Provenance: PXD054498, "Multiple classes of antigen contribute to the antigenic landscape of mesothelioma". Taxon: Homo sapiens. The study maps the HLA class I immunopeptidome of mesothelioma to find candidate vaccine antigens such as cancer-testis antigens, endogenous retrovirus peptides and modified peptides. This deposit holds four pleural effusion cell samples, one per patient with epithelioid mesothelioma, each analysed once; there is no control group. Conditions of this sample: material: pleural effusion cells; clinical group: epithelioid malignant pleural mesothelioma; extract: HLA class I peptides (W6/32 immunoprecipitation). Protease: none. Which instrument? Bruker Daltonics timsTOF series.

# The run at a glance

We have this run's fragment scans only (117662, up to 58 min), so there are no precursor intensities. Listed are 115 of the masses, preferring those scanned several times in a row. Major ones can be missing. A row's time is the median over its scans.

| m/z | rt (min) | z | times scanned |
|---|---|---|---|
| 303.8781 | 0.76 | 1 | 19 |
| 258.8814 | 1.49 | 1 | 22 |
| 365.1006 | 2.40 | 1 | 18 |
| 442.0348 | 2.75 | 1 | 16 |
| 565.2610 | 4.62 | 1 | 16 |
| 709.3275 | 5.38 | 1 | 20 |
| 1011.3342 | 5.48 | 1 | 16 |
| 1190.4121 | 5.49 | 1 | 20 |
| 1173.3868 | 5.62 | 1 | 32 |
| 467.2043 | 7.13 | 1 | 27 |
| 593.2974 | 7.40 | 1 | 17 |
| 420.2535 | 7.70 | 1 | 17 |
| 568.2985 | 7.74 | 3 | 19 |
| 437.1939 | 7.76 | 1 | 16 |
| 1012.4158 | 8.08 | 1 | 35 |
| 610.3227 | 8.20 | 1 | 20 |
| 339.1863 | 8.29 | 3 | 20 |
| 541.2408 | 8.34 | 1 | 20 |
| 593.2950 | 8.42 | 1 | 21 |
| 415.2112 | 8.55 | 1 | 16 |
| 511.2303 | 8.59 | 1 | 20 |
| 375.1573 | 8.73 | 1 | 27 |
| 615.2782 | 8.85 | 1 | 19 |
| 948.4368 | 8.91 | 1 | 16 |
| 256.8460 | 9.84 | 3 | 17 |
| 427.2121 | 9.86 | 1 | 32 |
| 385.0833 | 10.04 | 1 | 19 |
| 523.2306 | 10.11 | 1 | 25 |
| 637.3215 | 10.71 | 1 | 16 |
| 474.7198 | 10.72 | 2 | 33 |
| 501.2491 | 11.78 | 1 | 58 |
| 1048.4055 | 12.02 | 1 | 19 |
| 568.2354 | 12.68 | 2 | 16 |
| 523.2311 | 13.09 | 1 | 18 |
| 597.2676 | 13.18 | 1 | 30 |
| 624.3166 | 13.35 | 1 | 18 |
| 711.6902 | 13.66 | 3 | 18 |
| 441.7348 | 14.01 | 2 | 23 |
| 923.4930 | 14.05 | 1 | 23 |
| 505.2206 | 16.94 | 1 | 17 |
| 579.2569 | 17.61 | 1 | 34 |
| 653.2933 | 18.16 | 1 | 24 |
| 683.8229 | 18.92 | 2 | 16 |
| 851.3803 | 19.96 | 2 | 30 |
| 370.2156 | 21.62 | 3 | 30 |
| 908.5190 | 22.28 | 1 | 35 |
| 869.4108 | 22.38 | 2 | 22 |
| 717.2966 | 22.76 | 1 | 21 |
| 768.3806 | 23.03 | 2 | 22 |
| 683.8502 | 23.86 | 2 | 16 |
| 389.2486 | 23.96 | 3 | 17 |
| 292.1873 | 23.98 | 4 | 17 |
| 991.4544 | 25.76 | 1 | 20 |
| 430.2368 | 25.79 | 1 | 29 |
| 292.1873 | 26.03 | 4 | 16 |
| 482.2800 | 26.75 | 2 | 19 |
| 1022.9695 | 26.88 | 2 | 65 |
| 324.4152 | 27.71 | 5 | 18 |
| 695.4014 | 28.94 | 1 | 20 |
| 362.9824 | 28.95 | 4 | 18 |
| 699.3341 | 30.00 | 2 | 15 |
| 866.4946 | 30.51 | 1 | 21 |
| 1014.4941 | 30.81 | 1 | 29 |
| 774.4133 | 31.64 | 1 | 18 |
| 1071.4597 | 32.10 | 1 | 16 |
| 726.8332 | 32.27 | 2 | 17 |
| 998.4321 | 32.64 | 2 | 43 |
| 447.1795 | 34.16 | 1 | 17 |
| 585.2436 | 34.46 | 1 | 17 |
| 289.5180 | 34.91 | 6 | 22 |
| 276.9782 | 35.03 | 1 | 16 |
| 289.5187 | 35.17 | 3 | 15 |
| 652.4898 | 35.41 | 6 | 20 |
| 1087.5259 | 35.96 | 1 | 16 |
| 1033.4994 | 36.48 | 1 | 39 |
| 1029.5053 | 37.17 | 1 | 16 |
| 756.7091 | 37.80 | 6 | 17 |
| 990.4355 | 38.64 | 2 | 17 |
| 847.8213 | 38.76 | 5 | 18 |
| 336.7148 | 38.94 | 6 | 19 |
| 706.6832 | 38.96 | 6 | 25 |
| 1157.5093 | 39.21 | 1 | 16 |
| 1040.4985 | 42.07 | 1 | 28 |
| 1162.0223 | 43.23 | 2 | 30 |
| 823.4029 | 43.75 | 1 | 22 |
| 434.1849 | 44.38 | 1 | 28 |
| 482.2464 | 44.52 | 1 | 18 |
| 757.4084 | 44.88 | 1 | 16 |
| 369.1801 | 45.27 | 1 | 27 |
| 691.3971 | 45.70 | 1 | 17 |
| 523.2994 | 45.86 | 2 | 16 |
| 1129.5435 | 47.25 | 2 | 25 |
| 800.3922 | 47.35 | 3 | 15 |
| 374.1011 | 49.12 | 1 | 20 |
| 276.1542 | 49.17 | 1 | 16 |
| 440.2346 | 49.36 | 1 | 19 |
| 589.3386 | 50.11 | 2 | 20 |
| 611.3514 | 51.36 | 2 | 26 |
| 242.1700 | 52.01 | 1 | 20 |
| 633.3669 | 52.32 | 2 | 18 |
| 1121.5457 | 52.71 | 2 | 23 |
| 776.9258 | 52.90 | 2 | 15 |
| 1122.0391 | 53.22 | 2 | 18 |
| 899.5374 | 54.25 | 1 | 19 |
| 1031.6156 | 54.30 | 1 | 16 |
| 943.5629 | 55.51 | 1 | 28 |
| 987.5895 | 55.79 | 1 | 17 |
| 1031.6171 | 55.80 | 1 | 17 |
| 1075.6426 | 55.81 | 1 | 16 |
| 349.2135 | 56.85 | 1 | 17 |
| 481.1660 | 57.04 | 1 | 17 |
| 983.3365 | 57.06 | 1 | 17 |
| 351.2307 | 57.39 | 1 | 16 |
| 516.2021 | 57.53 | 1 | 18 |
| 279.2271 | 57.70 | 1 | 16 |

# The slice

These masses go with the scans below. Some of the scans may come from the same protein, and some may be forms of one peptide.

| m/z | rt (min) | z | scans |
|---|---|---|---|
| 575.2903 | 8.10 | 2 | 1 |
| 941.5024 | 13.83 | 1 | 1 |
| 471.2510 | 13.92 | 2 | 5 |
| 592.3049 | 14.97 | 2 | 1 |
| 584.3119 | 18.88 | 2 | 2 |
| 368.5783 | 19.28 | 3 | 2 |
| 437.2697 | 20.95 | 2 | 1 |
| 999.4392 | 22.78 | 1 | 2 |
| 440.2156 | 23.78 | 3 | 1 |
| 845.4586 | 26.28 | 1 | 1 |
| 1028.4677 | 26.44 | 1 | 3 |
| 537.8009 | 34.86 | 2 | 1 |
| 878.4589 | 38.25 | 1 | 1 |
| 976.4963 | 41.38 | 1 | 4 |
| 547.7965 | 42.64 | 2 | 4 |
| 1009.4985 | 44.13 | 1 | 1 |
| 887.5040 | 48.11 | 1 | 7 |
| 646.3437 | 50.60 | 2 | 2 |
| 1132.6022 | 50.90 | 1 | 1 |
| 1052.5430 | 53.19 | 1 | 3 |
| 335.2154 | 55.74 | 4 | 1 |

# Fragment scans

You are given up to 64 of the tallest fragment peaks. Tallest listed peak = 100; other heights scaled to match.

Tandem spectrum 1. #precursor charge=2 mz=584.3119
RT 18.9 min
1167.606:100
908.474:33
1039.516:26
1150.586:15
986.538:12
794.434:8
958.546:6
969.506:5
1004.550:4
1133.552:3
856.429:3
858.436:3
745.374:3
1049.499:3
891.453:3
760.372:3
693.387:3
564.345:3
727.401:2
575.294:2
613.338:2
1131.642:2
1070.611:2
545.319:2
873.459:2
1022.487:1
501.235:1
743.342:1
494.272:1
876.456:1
First choice: KMNTERILY
Certainty: 0.99
From: Abnormal spindle-like microcephaly-associated protein (ASPM, Q8IZT6)
Annotated peaks: 501.235: int(NTER) | 564.345: y4 | 693.387: y5 | 743.342: b6-NH3 | 760.372: b6 | 794.434: y6 | 856.429: b7-NH3 | 873.459: b7 | 891.453: y7-NH3 | 908.474: y7 | 958.546: a8 | 969.506: b8-NH3 | 986.538: b8 | 1022.487: y8-NH3 | 1039.516: y8 | 1167.606: parent

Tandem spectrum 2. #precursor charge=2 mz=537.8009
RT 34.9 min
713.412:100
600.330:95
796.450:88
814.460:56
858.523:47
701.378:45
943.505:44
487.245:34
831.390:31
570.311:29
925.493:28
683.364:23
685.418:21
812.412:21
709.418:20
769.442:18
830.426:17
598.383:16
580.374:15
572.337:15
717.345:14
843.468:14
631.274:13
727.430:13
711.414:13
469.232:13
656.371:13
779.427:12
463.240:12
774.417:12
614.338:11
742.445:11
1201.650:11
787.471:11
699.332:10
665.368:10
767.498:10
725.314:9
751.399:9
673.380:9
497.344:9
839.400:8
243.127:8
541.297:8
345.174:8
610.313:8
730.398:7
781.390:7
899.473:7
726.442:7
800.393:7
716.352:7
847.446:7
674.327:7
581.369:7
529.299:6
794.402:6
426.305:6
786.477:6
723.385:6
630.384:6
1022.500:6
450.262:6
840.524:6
First choice: SEAKAILTEL
Certainty: 0.99
From: Protein WWC2 (WWC2, Q6AWC2)
Annotated peaks: 243.127: y2-H2O | 426.305: int(KAIL) | 469.232: b5-H2O | 487.245: b5 | 572.337: a6 | 600.330: b6 | 685.418: a7 | 713.412: b7 | 796.450: b8-H2O | 814.460: b8 | 858.523: y8 | 925.493: b9-H2O | 943.505: b9

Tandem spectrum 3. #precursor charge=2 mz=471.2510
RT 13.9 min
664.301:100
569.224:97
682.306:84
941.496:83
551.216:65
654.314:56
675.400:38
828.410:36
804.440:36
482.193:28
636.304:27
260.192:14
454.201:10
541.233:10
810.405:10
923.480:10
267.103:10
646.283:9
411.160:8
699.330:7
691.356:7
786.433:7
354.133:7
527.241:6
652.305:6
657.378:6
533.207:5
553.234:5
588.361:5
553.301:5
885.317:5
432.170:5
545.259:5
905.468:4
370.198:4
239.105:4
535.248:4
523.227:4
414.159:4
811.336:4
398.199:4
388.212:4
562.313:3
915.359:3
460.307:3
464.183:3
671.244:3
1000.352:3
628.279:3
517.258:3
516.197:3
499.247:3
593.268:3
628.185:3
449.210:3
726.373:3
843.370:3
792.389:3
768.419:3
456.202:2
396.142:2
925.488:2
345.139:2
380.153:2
First choice: HESGASIKI
Certainty: 0.99
From: Heterogeneous nuclear ribonucleoprotein K (HNRNPK, P61978)
Annotated peaks: 239.105: a2 | 260.192: y2 | 267.103: b2 | 345.139: int(ESGA) | 354.133: b3 | 411.160: b4 | 454.201: a5 | 460.307: y4 | 464.183: b5-H2O | 482.193: b5 | 541.233: a6 | 551.216: b6-H2O | 569.224: b6 | 588.361: y6 | 654.314: a7 | 657.378: y7-H2O | 664.301: b7-H2O | 675.400: y7 | 682.306: b7 | 786.433: y8-H2O | 792.389: b8-H2O | 804.440: y8 | 810.405: b8 | 941.496: parent

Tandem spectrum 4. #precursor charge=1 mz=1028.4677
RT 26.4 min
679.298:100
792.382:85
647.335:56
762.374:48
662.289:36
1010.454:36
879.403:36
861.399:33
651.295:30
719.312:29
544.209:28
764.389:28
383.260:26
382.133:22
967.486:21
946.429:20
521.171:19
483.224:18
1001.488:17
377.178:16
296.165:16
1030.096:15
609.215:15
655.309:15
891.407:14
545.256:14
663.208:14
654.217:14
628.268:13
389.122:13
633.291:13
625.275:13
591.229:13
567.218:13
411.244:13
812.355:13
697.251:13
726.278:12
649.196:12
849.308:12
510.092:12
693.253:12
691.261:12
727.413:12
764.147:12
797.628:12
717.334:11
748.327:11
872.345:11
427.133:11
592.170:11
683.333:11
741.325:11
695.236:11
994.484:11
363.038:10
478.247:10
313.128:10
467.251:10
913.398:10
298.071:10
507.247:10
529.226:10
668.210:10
First choice: HEDPSIISM
Certainty: 0.99
From: Nucleolar protein 8 (NOL8, Q76FK4)
Annotated peaks: 382.133: b3 | 647.335: y6 | 651.295: a6 | 679.298: b6 | 764.389: a7 | 792.382: b7 | 861.399: b8-H2O | 879.403: b8 | 891.407: y8 | 1010.454: parent-H2O

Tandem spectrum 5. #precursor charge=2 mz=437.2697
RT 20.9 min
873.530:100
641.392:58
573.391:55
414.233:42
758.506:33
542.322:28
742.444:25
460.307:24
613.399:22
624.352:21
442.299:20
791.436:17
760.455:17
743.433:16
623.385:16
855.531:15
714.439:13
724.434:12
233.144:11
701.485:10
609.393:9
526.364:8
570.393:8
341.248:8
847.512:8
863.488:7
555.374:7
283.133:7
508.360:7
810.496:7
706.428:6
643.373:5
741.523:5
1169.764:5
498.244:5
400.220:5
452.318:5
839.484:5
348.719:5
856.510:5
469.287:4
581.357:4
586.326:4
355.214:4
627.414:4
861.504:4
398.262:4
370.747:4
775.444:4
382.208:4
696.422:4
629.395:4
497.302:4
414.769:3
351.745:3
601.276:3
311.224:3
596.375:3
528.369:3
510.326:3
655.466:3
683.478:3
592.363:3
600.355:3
First choice: DGKLKVTL
Certainty: 0.99
From: Thimet oligopeptidase (THOP1, P52888)
Annotated peaks: 233.144: y2 | 283.133: b3-H2O | 341.248: int(LKV) | 370.747: y7-H2O++ | 414.233: b4 | 442.299: y4-H2O | 460.307: y4 | 542.322: b5 | 555.374: y5-H2O | 573.391: y5 | 613.399: a6 | 623.385: b6-H2O | 641.392: b6 | 683.478: y6-H2O | 701.485: y6 | 714.439: a7 | 724.434: b7-H2O | 742.444: b7 | 758.506: y7 | 873.530: parent

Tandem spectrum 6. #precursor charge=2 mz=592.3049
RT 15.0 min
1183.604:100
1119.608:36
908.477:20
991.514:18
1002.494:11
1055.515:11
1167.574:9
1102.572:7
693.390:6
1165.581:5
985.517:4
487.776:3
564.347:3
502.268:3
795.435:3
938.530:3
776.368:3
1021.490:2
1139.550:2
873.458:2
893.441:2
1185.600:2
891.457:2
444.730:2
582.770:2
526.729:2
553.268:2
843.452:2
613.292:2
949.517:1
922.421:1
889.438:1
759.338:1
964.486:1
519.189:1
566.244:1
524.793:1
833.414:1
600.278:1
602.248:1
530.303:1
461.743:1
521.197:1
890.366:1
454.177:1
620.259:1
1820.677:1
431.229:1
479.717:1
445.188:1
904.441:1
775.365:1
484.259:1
Compared with scan 1, this peptide measures about 15.99 Da heavier. Shared peaks include scan 1's y4, y5 and y7. Moved by the same mass: that scan's b6 to 776.368, y8 to 1055.515.
First choice: KM(ox)NTERILY
Certainty: 0.99
From: Abnormal spindle-like microcephaly-associated protein (ASPM, Q8IZT6)
Annotated peaks: 564.347: y4 | 693.390: y5 | 759.338: b6-NH3 | 776.368: b6 | 891.457: y7-NH3 | 908.477: y7 | 938.530: b8-CH4SO | 985.517: b8-NH3 | 991.514: y8-CH4SO | 1055.515: y8 | 1183.604: parent

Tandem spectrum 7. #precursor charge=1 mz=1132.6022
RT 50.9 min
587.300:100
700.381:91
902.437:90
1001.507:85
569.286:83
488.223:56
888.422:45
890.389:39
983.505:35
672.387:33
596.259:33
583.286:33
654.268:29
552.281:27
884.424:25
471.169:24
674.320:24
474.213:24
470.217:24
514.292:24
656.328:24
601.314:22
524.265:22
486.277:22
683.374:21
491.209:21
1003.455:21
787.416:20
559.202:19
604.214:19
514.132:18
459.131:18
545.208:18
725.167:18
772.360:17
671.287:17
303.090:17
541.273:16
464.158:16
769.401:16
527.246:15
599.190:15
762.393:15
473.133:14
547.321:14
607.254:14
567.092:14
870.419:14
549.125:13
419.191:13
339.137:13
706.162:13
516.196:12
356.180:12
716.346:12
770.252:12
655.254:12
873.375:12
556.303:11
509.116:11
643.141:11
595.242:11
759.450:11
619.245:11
First choice: GETSIVISDVL
Certainty: 0.99
From: Tight junction protein 2 (TJP2, Q9UDY2) (or a close relative)
Annotated peaks: 470.217: b5-H2O | 488.223: b5 | 569.286: b6-H2O | 587.300: b6 | 672.387: a7 | 700.381: b7 | 769.401: b8-H2O | 787.416: b8 | 884.424: b9-H2O | 902.437: b9 | 983.505: b10-H2O | 1001.507: b10

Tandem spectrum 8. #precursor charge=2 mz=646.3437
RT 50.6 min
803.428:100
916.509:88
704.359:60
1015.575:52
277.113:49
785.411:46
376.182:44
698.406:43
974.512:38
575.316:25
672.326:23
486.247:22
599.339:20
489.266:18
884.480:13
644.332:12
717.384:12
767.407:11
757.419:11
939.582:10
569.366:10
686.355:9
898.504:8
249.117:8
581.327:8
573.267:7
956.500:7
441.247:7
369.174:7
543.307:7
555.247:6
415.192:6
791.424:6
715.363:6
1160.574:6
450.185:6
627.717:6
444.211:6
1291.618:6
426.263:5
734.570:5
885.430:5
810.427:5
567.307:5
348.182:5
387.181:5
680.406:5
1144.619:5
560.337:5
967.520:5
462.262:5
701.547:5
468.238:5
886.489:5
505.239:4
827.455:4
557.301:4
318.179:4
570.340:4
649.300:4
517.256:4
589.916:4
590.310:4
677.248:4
First choice: FEVLVEKEWL
Certainty: 0.99
From: Phosphatidylinositol-3,5-bisphosphate 3-phosphatase MTMR2 (MTMR2, Q13614)
Annotated peaks: 249.117: a2 | 277.113: b2 | 318.179: y2 | 369.174: int(EKE-H2O) | 376.182: b3 | 387.181: int(EKE) | 486.247: int(VEKE) | 489.266: b4 | 557.301: y4-H2O | 573.267: int(EKEW) | 575.316: y4 | 686.355: y5-H2O | 704.359: y5 | 717.384: b6 | 785.411: y6-H2O | 803.428: y6 | 827.455: b7-H2O | 898.504: y7-H2O | 916.509: y7 | 956.500: b8-H2O | 974.512: b8 | 1015.575: y8 | 1144.619: y9 | 1160.574: b9

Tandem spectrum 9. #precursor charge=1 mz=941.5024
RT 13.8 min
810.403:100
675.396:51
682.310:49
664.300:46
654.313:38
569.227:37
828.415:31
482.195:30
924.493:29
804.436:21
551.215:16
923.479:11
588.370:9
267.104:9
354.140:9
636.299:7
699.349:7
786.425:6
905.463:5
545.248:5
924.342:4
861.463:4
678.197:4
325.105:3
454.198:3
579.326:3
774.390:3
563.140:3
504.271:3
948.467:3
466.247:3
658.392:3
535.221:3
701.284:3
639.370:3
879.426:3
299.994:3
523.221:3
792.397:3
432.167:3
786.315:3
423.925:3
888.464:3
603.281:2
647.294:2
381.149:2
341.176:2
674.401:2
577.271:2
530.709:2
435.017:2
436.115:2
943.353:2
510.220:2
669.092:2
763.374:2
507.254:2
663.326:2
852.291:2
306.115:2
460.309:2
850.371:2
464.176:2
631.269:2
The same neutral mass as scan 3, at another charge and at about the same time. The peaks in common include scan 3's b5, b6, b7, b8, y4, y6, y7 and y8.
First choice: HESGASIKI
Certainty: 0.99
From: Heterogeneous nuclear ribonucleoprotein K (HNRNPK, P61978)
Annotated peaks: 267.104: b2 | 354.140: b3 | 454.198: a5 | 460.309: y4 | 482.195: b5 | 551.215: b6-H2O | 569.227: b6 | 588.370: y6 | 654.313: a7 | 664.300: b7-H2O | 675.396: y7 | 682.310: b7 | 786.425: y8-H2O | 792.397: b8-H2O | 804.436: y8 | 810.403: b8 | 923.479: parent-H2O

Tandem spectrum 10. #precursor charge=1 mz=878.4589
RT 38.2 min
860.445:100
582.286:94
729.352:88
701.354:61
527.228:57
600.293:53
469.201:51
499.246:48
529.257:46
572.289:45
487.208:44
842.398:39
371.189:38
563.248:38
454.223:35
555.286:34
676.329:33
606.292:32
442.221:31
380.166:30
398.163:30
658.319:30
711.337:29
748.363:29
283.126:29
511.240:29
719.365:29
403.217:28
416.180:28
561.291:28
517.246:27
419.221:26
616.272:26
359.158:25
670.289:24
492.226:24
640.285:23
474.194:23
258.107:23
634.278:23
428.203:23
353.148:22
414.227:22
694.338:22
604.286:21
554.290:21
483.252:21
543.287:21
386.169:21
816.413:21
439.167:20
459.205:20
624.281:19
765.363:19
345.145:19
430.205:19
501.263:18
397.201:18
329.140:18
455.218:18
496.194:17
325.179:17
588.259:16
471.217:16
First choice: LAADAGTFL
Certainty: 0.99
From: Endophilin-B1 (SH3GLB1, Q9Y371)
Annotated peaks: 258.107: int(AAD) | 329.140: int(AADA) | 371.189: b4 | 414.227: a5 | 419.221: y4-H2O | 442.221: b5 | 499.246: b6 | 582.286: b7-H2O | 600.293: b7 | 676.329: y7-H2O | 694.338: y7 | 729.352: b8-H2O | 765.363: y8 | 860.445: parent-H2O

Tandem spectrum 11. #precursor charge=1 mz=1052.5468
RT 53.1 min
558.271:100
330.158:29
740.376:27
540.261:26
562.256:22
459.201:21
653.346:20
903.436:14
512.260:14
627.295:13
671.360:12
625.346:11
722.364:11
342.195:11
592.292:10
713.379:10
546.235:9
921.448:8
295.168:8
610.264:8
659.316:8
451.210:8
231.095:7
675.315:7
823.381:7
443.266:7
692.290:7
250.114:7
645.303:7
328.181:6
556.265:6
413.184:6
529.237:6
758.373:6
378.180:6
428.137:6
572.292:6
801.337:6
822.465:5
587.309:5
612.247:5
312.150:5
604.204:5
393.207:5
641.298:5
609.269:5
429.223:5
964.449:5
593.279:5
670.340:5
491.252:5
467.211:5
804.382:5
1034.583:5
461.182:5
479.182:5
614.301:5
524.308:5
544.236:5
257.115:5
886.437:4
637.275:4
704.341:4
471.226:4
First choice: TEVLDLSYL
Certainty: 0.99
From: GPN-loop GTPase 2 (GPN2, Q9H9Y4)
Annotated peaks: 231.095: b2 | 295.168: y2 | 328.181: int(VLD) | 330.158: b3 | 342.195: int(EVL) | 443.266: b4 | 540.261: b5-H2O | 558.271: b5 | 592.292: y5-H2O | 653.346: b6-H2O | 671.360: b6 | 740.376: b7-H2O | 758.373: b7 | 822.465: y7 | 903.436: b8-H2O | 921.448: b8

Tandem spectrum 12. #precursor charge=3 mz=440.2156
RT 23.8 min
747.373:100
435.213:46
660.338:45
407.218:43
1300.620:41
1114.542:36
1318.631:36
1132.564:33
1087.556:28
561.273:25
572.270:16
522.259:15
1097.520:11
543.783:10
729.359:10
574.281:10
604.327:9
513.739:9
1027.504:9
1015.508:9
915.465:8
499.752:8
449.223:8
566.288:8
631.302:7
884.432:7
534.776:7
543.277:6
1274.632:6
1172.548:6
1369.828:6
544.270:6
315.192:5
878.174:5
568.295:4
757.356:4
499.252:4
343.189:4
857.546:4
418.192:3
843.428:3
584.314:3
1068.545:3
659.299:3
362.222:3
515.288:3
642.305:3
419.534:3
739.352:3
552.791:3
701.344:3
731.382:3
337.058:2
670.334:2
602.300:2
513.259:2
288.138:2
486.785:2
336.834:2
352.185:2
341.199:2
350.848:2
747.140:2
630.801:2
First choice: RMFHSVREAW
Certainty: 0.99
From: WD repeat and FYVE domain-containing protein 3 (WDFY3, Q8IZQ1)
Annotated peaks: 407.218: a3 | 418.192: b3-NH3 | 435.213: b3 | 449.223: b7-NH3++ | 513.259: b8-H2O++ | 513.739: b8-NH3++ | 522.259: b8++ | 544.270: a4 | 561.273: y4 | 572.270: b4 | 631.302: a5 | 659.299: b5 | 660.338: y5 | 729.359: y6-H2O | 747.373: y6 | 884.432: y7 | 1097.520: b9-NH3 | 1114.542: b9 | 1318.631: parent

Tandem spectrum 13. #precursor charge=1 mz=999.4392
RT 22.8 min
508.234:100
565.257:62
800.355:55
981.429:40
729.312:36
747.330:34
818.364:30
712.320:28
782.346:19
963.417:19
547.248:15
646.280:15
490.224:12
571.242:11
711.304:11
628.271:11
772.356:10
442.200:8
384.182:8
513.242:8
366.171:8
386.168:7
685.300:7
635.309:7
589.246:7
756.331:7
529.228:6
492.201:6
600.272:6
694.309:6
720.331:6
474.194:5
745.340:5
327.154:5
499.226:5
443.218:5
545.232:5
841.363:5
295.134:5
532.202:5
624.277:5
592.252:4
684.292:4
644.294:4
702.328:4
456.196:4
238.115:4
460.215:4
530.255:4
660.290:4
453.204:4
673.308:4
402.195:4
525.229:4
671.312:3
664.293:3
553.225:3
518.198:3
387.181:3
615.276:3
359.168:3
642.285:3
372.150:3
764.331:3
First choice: GTEFGPGTAY
Certainty: 0.99
From: Endophilin-B1 (SH3GLB1, Q9Y371)
Annotated peaks: 359.168: int(FGPG) | 474.194: b5-H2O | 490.224: y5-H2O | 492.201: b5 | 508.234: y5 | 547.248: y6-H2O | 565.257: y6 | 571.242: b6-H2O | 589.246: b6 | 628.271: b7-H2O | 646.280: b7 | 694.309: y7-H2O | 712.320: y7 | 729.312: b8-H2O | 747.330: b8 | 800.355: b9-H2O | 818.364: b9 | 841.363: y8 | 981.429: parent-H2O

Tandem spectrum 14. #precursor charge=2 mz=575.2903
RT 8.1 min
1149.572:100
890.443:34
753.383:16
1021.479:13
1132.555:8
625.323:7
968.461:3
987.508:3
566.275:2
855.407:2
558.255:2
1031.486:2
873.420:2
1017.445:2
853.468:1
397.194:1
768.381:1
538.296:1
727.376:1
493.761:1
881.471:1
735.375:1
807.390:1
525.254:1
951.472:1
First choice: KMHQSRISY
Certainty: 0.99
From: Abnormal spindle-like microcephaly-associated protein (ASPM, Q8IZT6)
Annotated peaks: 397.194: b3 | 525.254: b4 | 538.296: y4 | 566.275: parent-H2O++ | 625.323: y5 | 735.375: y6-H2O | 753.383: y6 | 768.381: b6 | 853.468: a7 | 873.420: y7-NH3 | 881.471: b7 | 890.443: y7 | 951.472: b8-NH3 | 1021.479: y8 | 1149.572: parent

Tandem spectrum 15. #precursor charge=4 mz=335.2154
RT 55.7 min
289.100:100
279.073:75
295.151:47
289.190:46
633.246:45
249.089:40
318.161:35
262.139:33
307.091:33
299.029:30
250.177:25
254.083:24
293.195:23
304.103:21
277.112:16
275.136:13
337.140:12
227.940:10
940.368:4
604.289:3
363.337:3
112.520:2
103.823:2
First choice: no confident match

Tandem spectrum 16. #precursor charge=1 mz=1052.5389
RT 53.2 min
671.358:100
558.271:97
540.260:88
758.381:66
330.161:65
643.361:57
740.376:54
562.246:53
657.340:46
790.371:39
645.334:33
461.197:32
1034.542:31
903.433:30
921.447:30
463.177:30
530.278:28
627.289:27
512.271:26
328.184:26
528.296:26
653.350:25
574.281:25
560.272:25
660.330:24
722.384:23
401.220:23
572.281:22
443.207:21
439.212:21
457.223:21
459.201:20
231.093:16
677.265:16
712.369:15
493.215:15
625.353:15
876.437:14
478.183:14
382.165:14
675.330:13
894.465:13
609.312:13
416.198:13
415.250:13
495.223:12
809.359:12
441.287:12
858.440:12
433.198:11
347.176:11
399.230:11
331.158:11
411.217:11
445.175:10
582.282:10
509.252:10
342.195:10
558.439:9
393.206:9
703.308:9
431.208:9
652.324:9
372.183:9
Same precursor as scan 11 and at about the same time. Shared peaks include scan 11's b2, b3, b5, b6, b7 and b8.
First choice: TEVLDLSYL
Certainty: 0.99
From: GPN-loop GTPase 2 (GPN2, Q9H9Y4)
Annotated peaks: 231.093: b2 | 328.184: int(VLD) | 330.161: b3 | 342.195: int(EVL) | 457.223: int(EVLD) | 530.278: a5 | 540.260: b5-H2O | 558.271: b5 | 643.361: a6 | 653.350: b6-H2O | 671.358: b6 | 740.376: b7-H2O | 758.381: b7 | 903.433: b8-H2O | 921.447: b8 | 1034.542: parent-H2O

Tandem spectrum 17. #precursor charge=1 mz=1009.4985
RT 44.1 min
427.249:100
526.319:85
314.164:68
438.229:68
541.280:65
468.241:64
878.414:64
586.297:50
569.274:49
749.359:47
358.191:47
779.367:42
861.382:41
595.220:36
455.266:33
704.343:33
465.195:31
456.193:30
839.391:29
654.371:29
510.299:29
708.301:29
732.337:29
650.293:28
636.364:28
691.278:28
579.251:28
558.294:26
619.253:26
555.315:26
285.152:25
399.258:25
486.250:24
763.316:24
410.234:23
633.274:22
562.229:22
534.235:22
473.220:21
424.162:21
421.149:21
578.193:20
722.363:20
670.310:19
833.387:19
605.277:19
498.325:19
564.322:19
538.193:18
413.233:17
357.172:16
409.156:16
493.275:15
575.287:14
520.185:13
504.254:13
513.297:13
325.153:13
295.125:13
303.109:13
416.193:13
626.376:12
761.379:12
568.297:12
First choice: VALGNMYEL
Certainty: 0.95
From: Poly [ADP-ribose] polymerase 1 (PARP1, P09874)
Annotated peaks: 285.152: int(LGN) | 303.109: int(GNM) | 409.156: int(NMY) | 416.193: int(LGNM) | 438.229: b5-NH3 | 538.193: int(NMYE) | 569.274: b6-NH3 | 586.297: b6 | 708.301: y6-H2O | 732.337: b7-NH3 | 749.359: b7 | 839.391: y7 | 861.382: b8-NH3

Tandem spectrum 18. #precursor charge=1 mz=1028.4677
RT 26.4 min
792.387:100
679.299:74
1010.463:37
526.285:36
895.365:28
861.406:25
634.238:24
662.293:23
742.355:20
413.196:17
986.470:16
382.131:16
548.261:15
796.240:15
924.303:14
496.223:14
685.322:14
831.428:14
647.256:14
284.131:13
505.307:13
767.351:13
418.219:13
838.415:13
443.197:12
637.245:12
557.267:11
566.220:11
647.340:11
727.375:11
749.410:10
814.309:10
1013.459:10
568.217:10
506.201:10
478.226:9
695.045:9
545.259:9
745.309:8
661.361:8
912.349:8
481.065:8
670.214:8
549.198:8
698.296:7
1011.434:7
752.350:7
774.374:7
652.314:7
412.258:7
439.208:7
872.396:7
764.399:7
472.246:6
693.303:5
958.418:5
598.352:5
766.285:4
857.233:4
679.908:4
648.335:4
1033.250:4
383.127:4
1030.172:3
Same precursor as scan 4 and at about the same time. Shared peaks include scan 4's b3, b6, b7 and y6.
First choice: HEDPSIISM
Certainty: 0.98
From: Nucleolar protein 8 (NOL8, Q76FK4)
Annotated peaks: 382.131: b3 | 413.196: int(DPSI) | 566.220: b5 | 647.340: y6 | 648.335: y6 iso1 | 679.299: b6 | 764.399: a7 | 774.374: b7-H2O | 792.387: b7 | 861.406: b8-H2O | 1010.463: parent-H2O | 1011.434: parent-NH3

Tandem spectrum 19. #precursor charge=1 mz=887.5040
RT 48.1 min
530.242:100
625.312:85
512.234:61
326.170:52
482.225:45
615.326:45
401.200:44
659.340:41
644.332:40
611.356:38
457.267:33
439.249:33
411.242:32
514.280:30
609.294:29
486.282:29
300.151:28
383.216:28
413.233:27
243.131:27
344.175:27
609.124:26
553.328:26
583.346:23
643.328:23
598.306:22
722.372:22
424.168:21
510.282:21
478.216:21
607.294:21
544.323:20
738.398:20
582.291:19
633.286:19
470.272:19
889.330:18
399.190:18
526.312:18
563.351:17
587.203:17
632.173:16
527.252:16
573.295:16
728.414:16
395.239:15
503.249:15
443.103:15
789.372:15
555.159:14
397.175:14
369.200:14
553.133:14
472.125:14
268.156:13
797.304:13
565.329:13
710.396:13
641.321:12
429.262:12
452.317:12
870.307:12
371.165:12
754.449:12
First choice: IETIGEIL
Certainty: 0.90
From: Heterogeneous nuclear ribonucleoprotein K (HNRNPK, P61978)
Annotated peaks: 243.131: b2 | 300.151: int(IGE) | 344.175: b3 | 401.200: int(ETIG) | 413.233: y4-H2O | 429.262: a4 | 439.249: b4-H2O | 457.267: b4 | 486.282: a5 | 514.280: b5 | 526.312: y5-H2O | 544.323: y5 | 615.326: a6 | 625.312: b6-H2O | 643.328: b6 | 738.398: b7-H2O

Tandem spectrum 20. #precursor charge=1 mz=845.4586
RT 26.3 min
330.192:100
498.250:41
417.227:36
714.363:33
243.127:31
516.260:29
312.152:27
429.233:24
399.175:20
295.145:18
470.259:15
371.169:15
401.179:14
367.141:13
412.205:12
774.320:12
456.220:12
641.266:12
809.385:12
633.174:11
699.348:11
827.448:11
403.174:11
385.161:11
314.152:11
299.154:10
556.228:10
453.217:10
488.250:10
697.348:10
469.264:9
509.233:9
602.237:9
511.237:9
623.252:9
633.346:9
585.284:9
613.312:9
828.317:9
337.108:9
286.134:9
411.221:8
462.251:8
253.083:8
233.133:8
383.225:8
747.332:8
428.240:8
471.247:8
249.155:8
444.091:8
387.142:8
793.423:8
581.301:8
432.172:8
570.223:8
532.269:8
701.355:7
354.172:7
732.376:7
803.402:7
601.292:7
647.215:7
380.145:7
First choice: IESVSPTL
Certainty: 0.95
From: WD repeat and FYVE domain-containing protein 3 (WDFY3, Q8IZQ1)
Annotated peaks: 243.127: b2 | 286.134: int(SPT) | 330.192: y3 | 403.174: int(ESVS) | 411.221: b4-H2O | 417.227: y4 | 429.233: b4 | 498.250: b5-H2O | 516.260: b5 | 613.312: b6 | 714.363: b7 | 732.376: y7 | 827.448: parent-H2O

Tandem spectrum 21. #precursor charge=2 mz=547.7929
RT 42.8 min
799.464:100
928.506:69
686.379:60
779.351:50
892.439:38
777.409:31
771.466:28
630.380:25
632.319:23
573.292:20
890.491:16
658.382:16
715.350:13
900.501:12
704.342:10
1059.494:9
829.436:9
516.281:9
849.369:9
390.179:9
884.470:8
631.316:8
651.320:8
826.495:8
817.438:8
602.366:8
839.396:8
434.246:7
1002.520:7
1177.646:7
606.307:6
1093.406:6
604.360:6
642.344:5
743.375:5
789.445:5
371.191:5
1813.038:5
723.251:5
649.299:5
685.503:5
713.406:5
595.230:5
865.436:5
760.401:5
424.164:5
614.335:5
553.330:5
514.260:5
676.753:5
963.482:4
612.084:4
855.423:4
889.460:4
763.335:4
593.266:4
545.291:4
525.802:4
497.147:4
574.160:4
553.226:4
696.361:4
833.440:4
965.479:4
First choice: unidentified

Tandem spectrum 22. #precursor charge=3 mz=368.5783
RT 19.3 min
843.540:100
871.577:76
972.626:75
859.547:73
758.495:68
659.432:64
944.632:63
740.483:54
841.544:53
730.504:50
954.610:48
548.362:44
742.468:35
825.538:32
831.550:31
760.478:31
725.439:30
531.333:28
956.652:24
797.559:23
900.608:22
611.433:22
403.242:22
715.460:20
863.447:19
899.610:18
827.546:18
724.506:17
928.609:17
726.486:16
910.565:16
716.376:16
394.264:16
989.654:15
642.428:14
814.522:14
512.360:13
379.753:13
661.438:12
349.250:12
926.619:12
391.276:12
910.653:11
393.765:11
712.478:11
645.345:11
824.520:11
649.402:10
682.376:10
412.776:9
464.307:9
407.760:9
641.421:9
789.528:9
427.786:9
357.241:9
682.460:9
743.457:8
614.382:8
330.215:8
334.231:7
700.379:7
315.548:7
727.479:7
First choice: FVRKKVITI
Certainty: 0.95
From: Myeloid cell nuclear differentiation antigen (MNDA, P41218)
Annotated peaks: 330.215: b5++ | 379.753: b6++ | 403.242: b3 | 427.786: b7-NH3++ | 512.360: int(VRKK) | 531.333: b4 | 641.421: b5-H2O | 659.432: b5 | 730.504: a6 | 740.483: b6-H2O | 758.495: b6 | 871.577: b7 | 944.632: a8 | 954.610: b8-H2O | 956.652: y8 | 972.626: b8

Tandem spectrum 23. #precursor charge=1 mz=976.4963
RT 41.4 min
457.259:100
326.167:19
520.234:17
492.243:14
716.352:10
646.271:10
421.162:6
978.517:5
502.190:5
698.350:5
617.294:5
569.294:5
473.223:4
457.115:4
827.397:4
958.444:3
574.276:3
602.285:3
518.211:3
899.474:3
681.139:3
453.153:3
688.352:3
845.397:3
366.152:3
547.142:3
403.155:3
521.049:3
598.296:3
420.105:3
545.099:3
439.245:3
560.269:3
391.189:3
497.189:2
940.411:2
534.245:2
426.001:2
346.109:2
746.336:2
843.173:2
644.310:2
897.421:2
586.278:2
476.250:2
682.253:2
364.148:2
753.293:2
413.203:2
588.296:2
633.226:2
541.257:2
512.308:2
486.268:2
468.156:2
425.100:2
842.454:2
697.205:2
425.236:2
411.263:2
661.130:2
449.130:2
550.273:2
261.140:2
First choice: FESGVPVEL
Certainty: 0.90
Also possible: NYLEPVEL (prob. 0.10)
The evidence is split between these peptides.
From: Protein FAM13A (FAM13A, O94988)
Annotated peaks for the first candidate: 261.140: y2 | 326.167: int(PVE) | 364.148: b3 | 403.155: b4-H2O | 421.162: b4 | 425.236: int(VPVE) | 439.245: y4-H2O | 457.259: y4 | 492.243: a5 | 520.234: b5 | 617.294: b6 | 688.352: a7 | 698.350: b7-H2O | 716.352: b7 | 827.397: b8-H2O | 845.397: b8

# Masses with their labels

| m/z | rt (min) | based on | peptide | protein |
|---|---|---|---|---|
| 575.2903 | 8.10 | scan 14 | KMHQSRISY | ASPM |
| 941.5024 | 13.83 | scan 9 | HESGASIKI | HNRNPK |
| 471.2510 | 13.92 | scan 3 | HESGASIKI | HNRNPK |
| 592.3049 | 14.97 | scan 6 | KM(ox)NTERILY | ASPM |
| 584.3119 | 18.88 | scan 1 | KMNTERILY | ASPM |
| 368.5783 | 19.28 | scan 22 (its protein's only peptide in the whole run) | FVRKKVITI | MNDA (rests on one peptide) |
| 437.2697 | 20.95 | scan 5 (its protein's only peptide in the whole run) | DGKLKVTL | THOP1 (rests on one peptide) |
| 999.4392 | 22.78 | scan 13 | GTEFGPGTAY | SH3GLB1 |
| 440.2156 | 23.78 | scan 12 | RMFHSVREAW | WDFY3 |
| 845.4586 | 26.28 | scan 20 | IESVSPTL | WDFY3 |
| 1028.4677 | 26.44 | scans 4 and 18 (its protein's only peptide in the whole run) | HEDPSIISM | NOL8 (rests on one peptide) |
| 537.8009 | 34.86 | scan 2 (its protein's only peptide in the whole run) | SEAKAILTEL | WWC2 (rests on one peptide) |
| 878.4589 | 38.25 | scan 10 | LAADAGTFL | SH3GLB1 |
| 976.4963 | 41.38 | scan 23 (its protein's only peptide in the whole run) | FESGVPVEL | FAM13A (rests on one peptide) |
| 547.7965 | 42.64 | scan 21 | no label | - |
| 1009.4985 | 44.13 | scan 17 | VALGNMYEL | PARP1 |
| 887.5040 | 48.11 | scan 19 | IETIGEIL | HNRNPK |
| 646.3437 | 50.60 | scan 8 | FEVLVEKEWL | MTMR2 |
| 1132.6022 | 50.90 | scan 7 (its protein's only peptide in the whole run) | GETSIVISDVL | TJP2 (or a close relative) (rests on one peptide) |
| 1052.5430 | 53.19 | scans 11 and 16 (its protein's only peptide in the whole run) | TEVLDLSYL | GPN2 (rests on one peptide) |
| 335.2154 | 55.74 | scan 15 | no label | - |

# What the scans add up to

- Scans 1, 6 and 14: 2 peptides of Abnormal spindle-like microcephaly-associated protein (ASPM, Q8IZT6). These scans cover residues 2128-2136 and 3411-3419 of its 3477 residues.
- Scans 3, 9 and 19: 2 peptides of Heterogeneous nuclear ribonucleoprotein K (HNRNPK, P61978). These scans cover residues 94-101 and 415-423 of its 463 residues.
- Scans 10 and 13: 2 peptides of Endophilin-B1 (SH3GLB1, Q9Y371). These scans cover residues 11-19 and 105-114 of its 365 residues.
- Scans 12 and 20: 2 peptides of WD repeat and FYVE domain-containing protein 3 (WDFY3, Q8IZQ1). These scans cover residues 755-762 and 2823-2832 of its 3526 residues.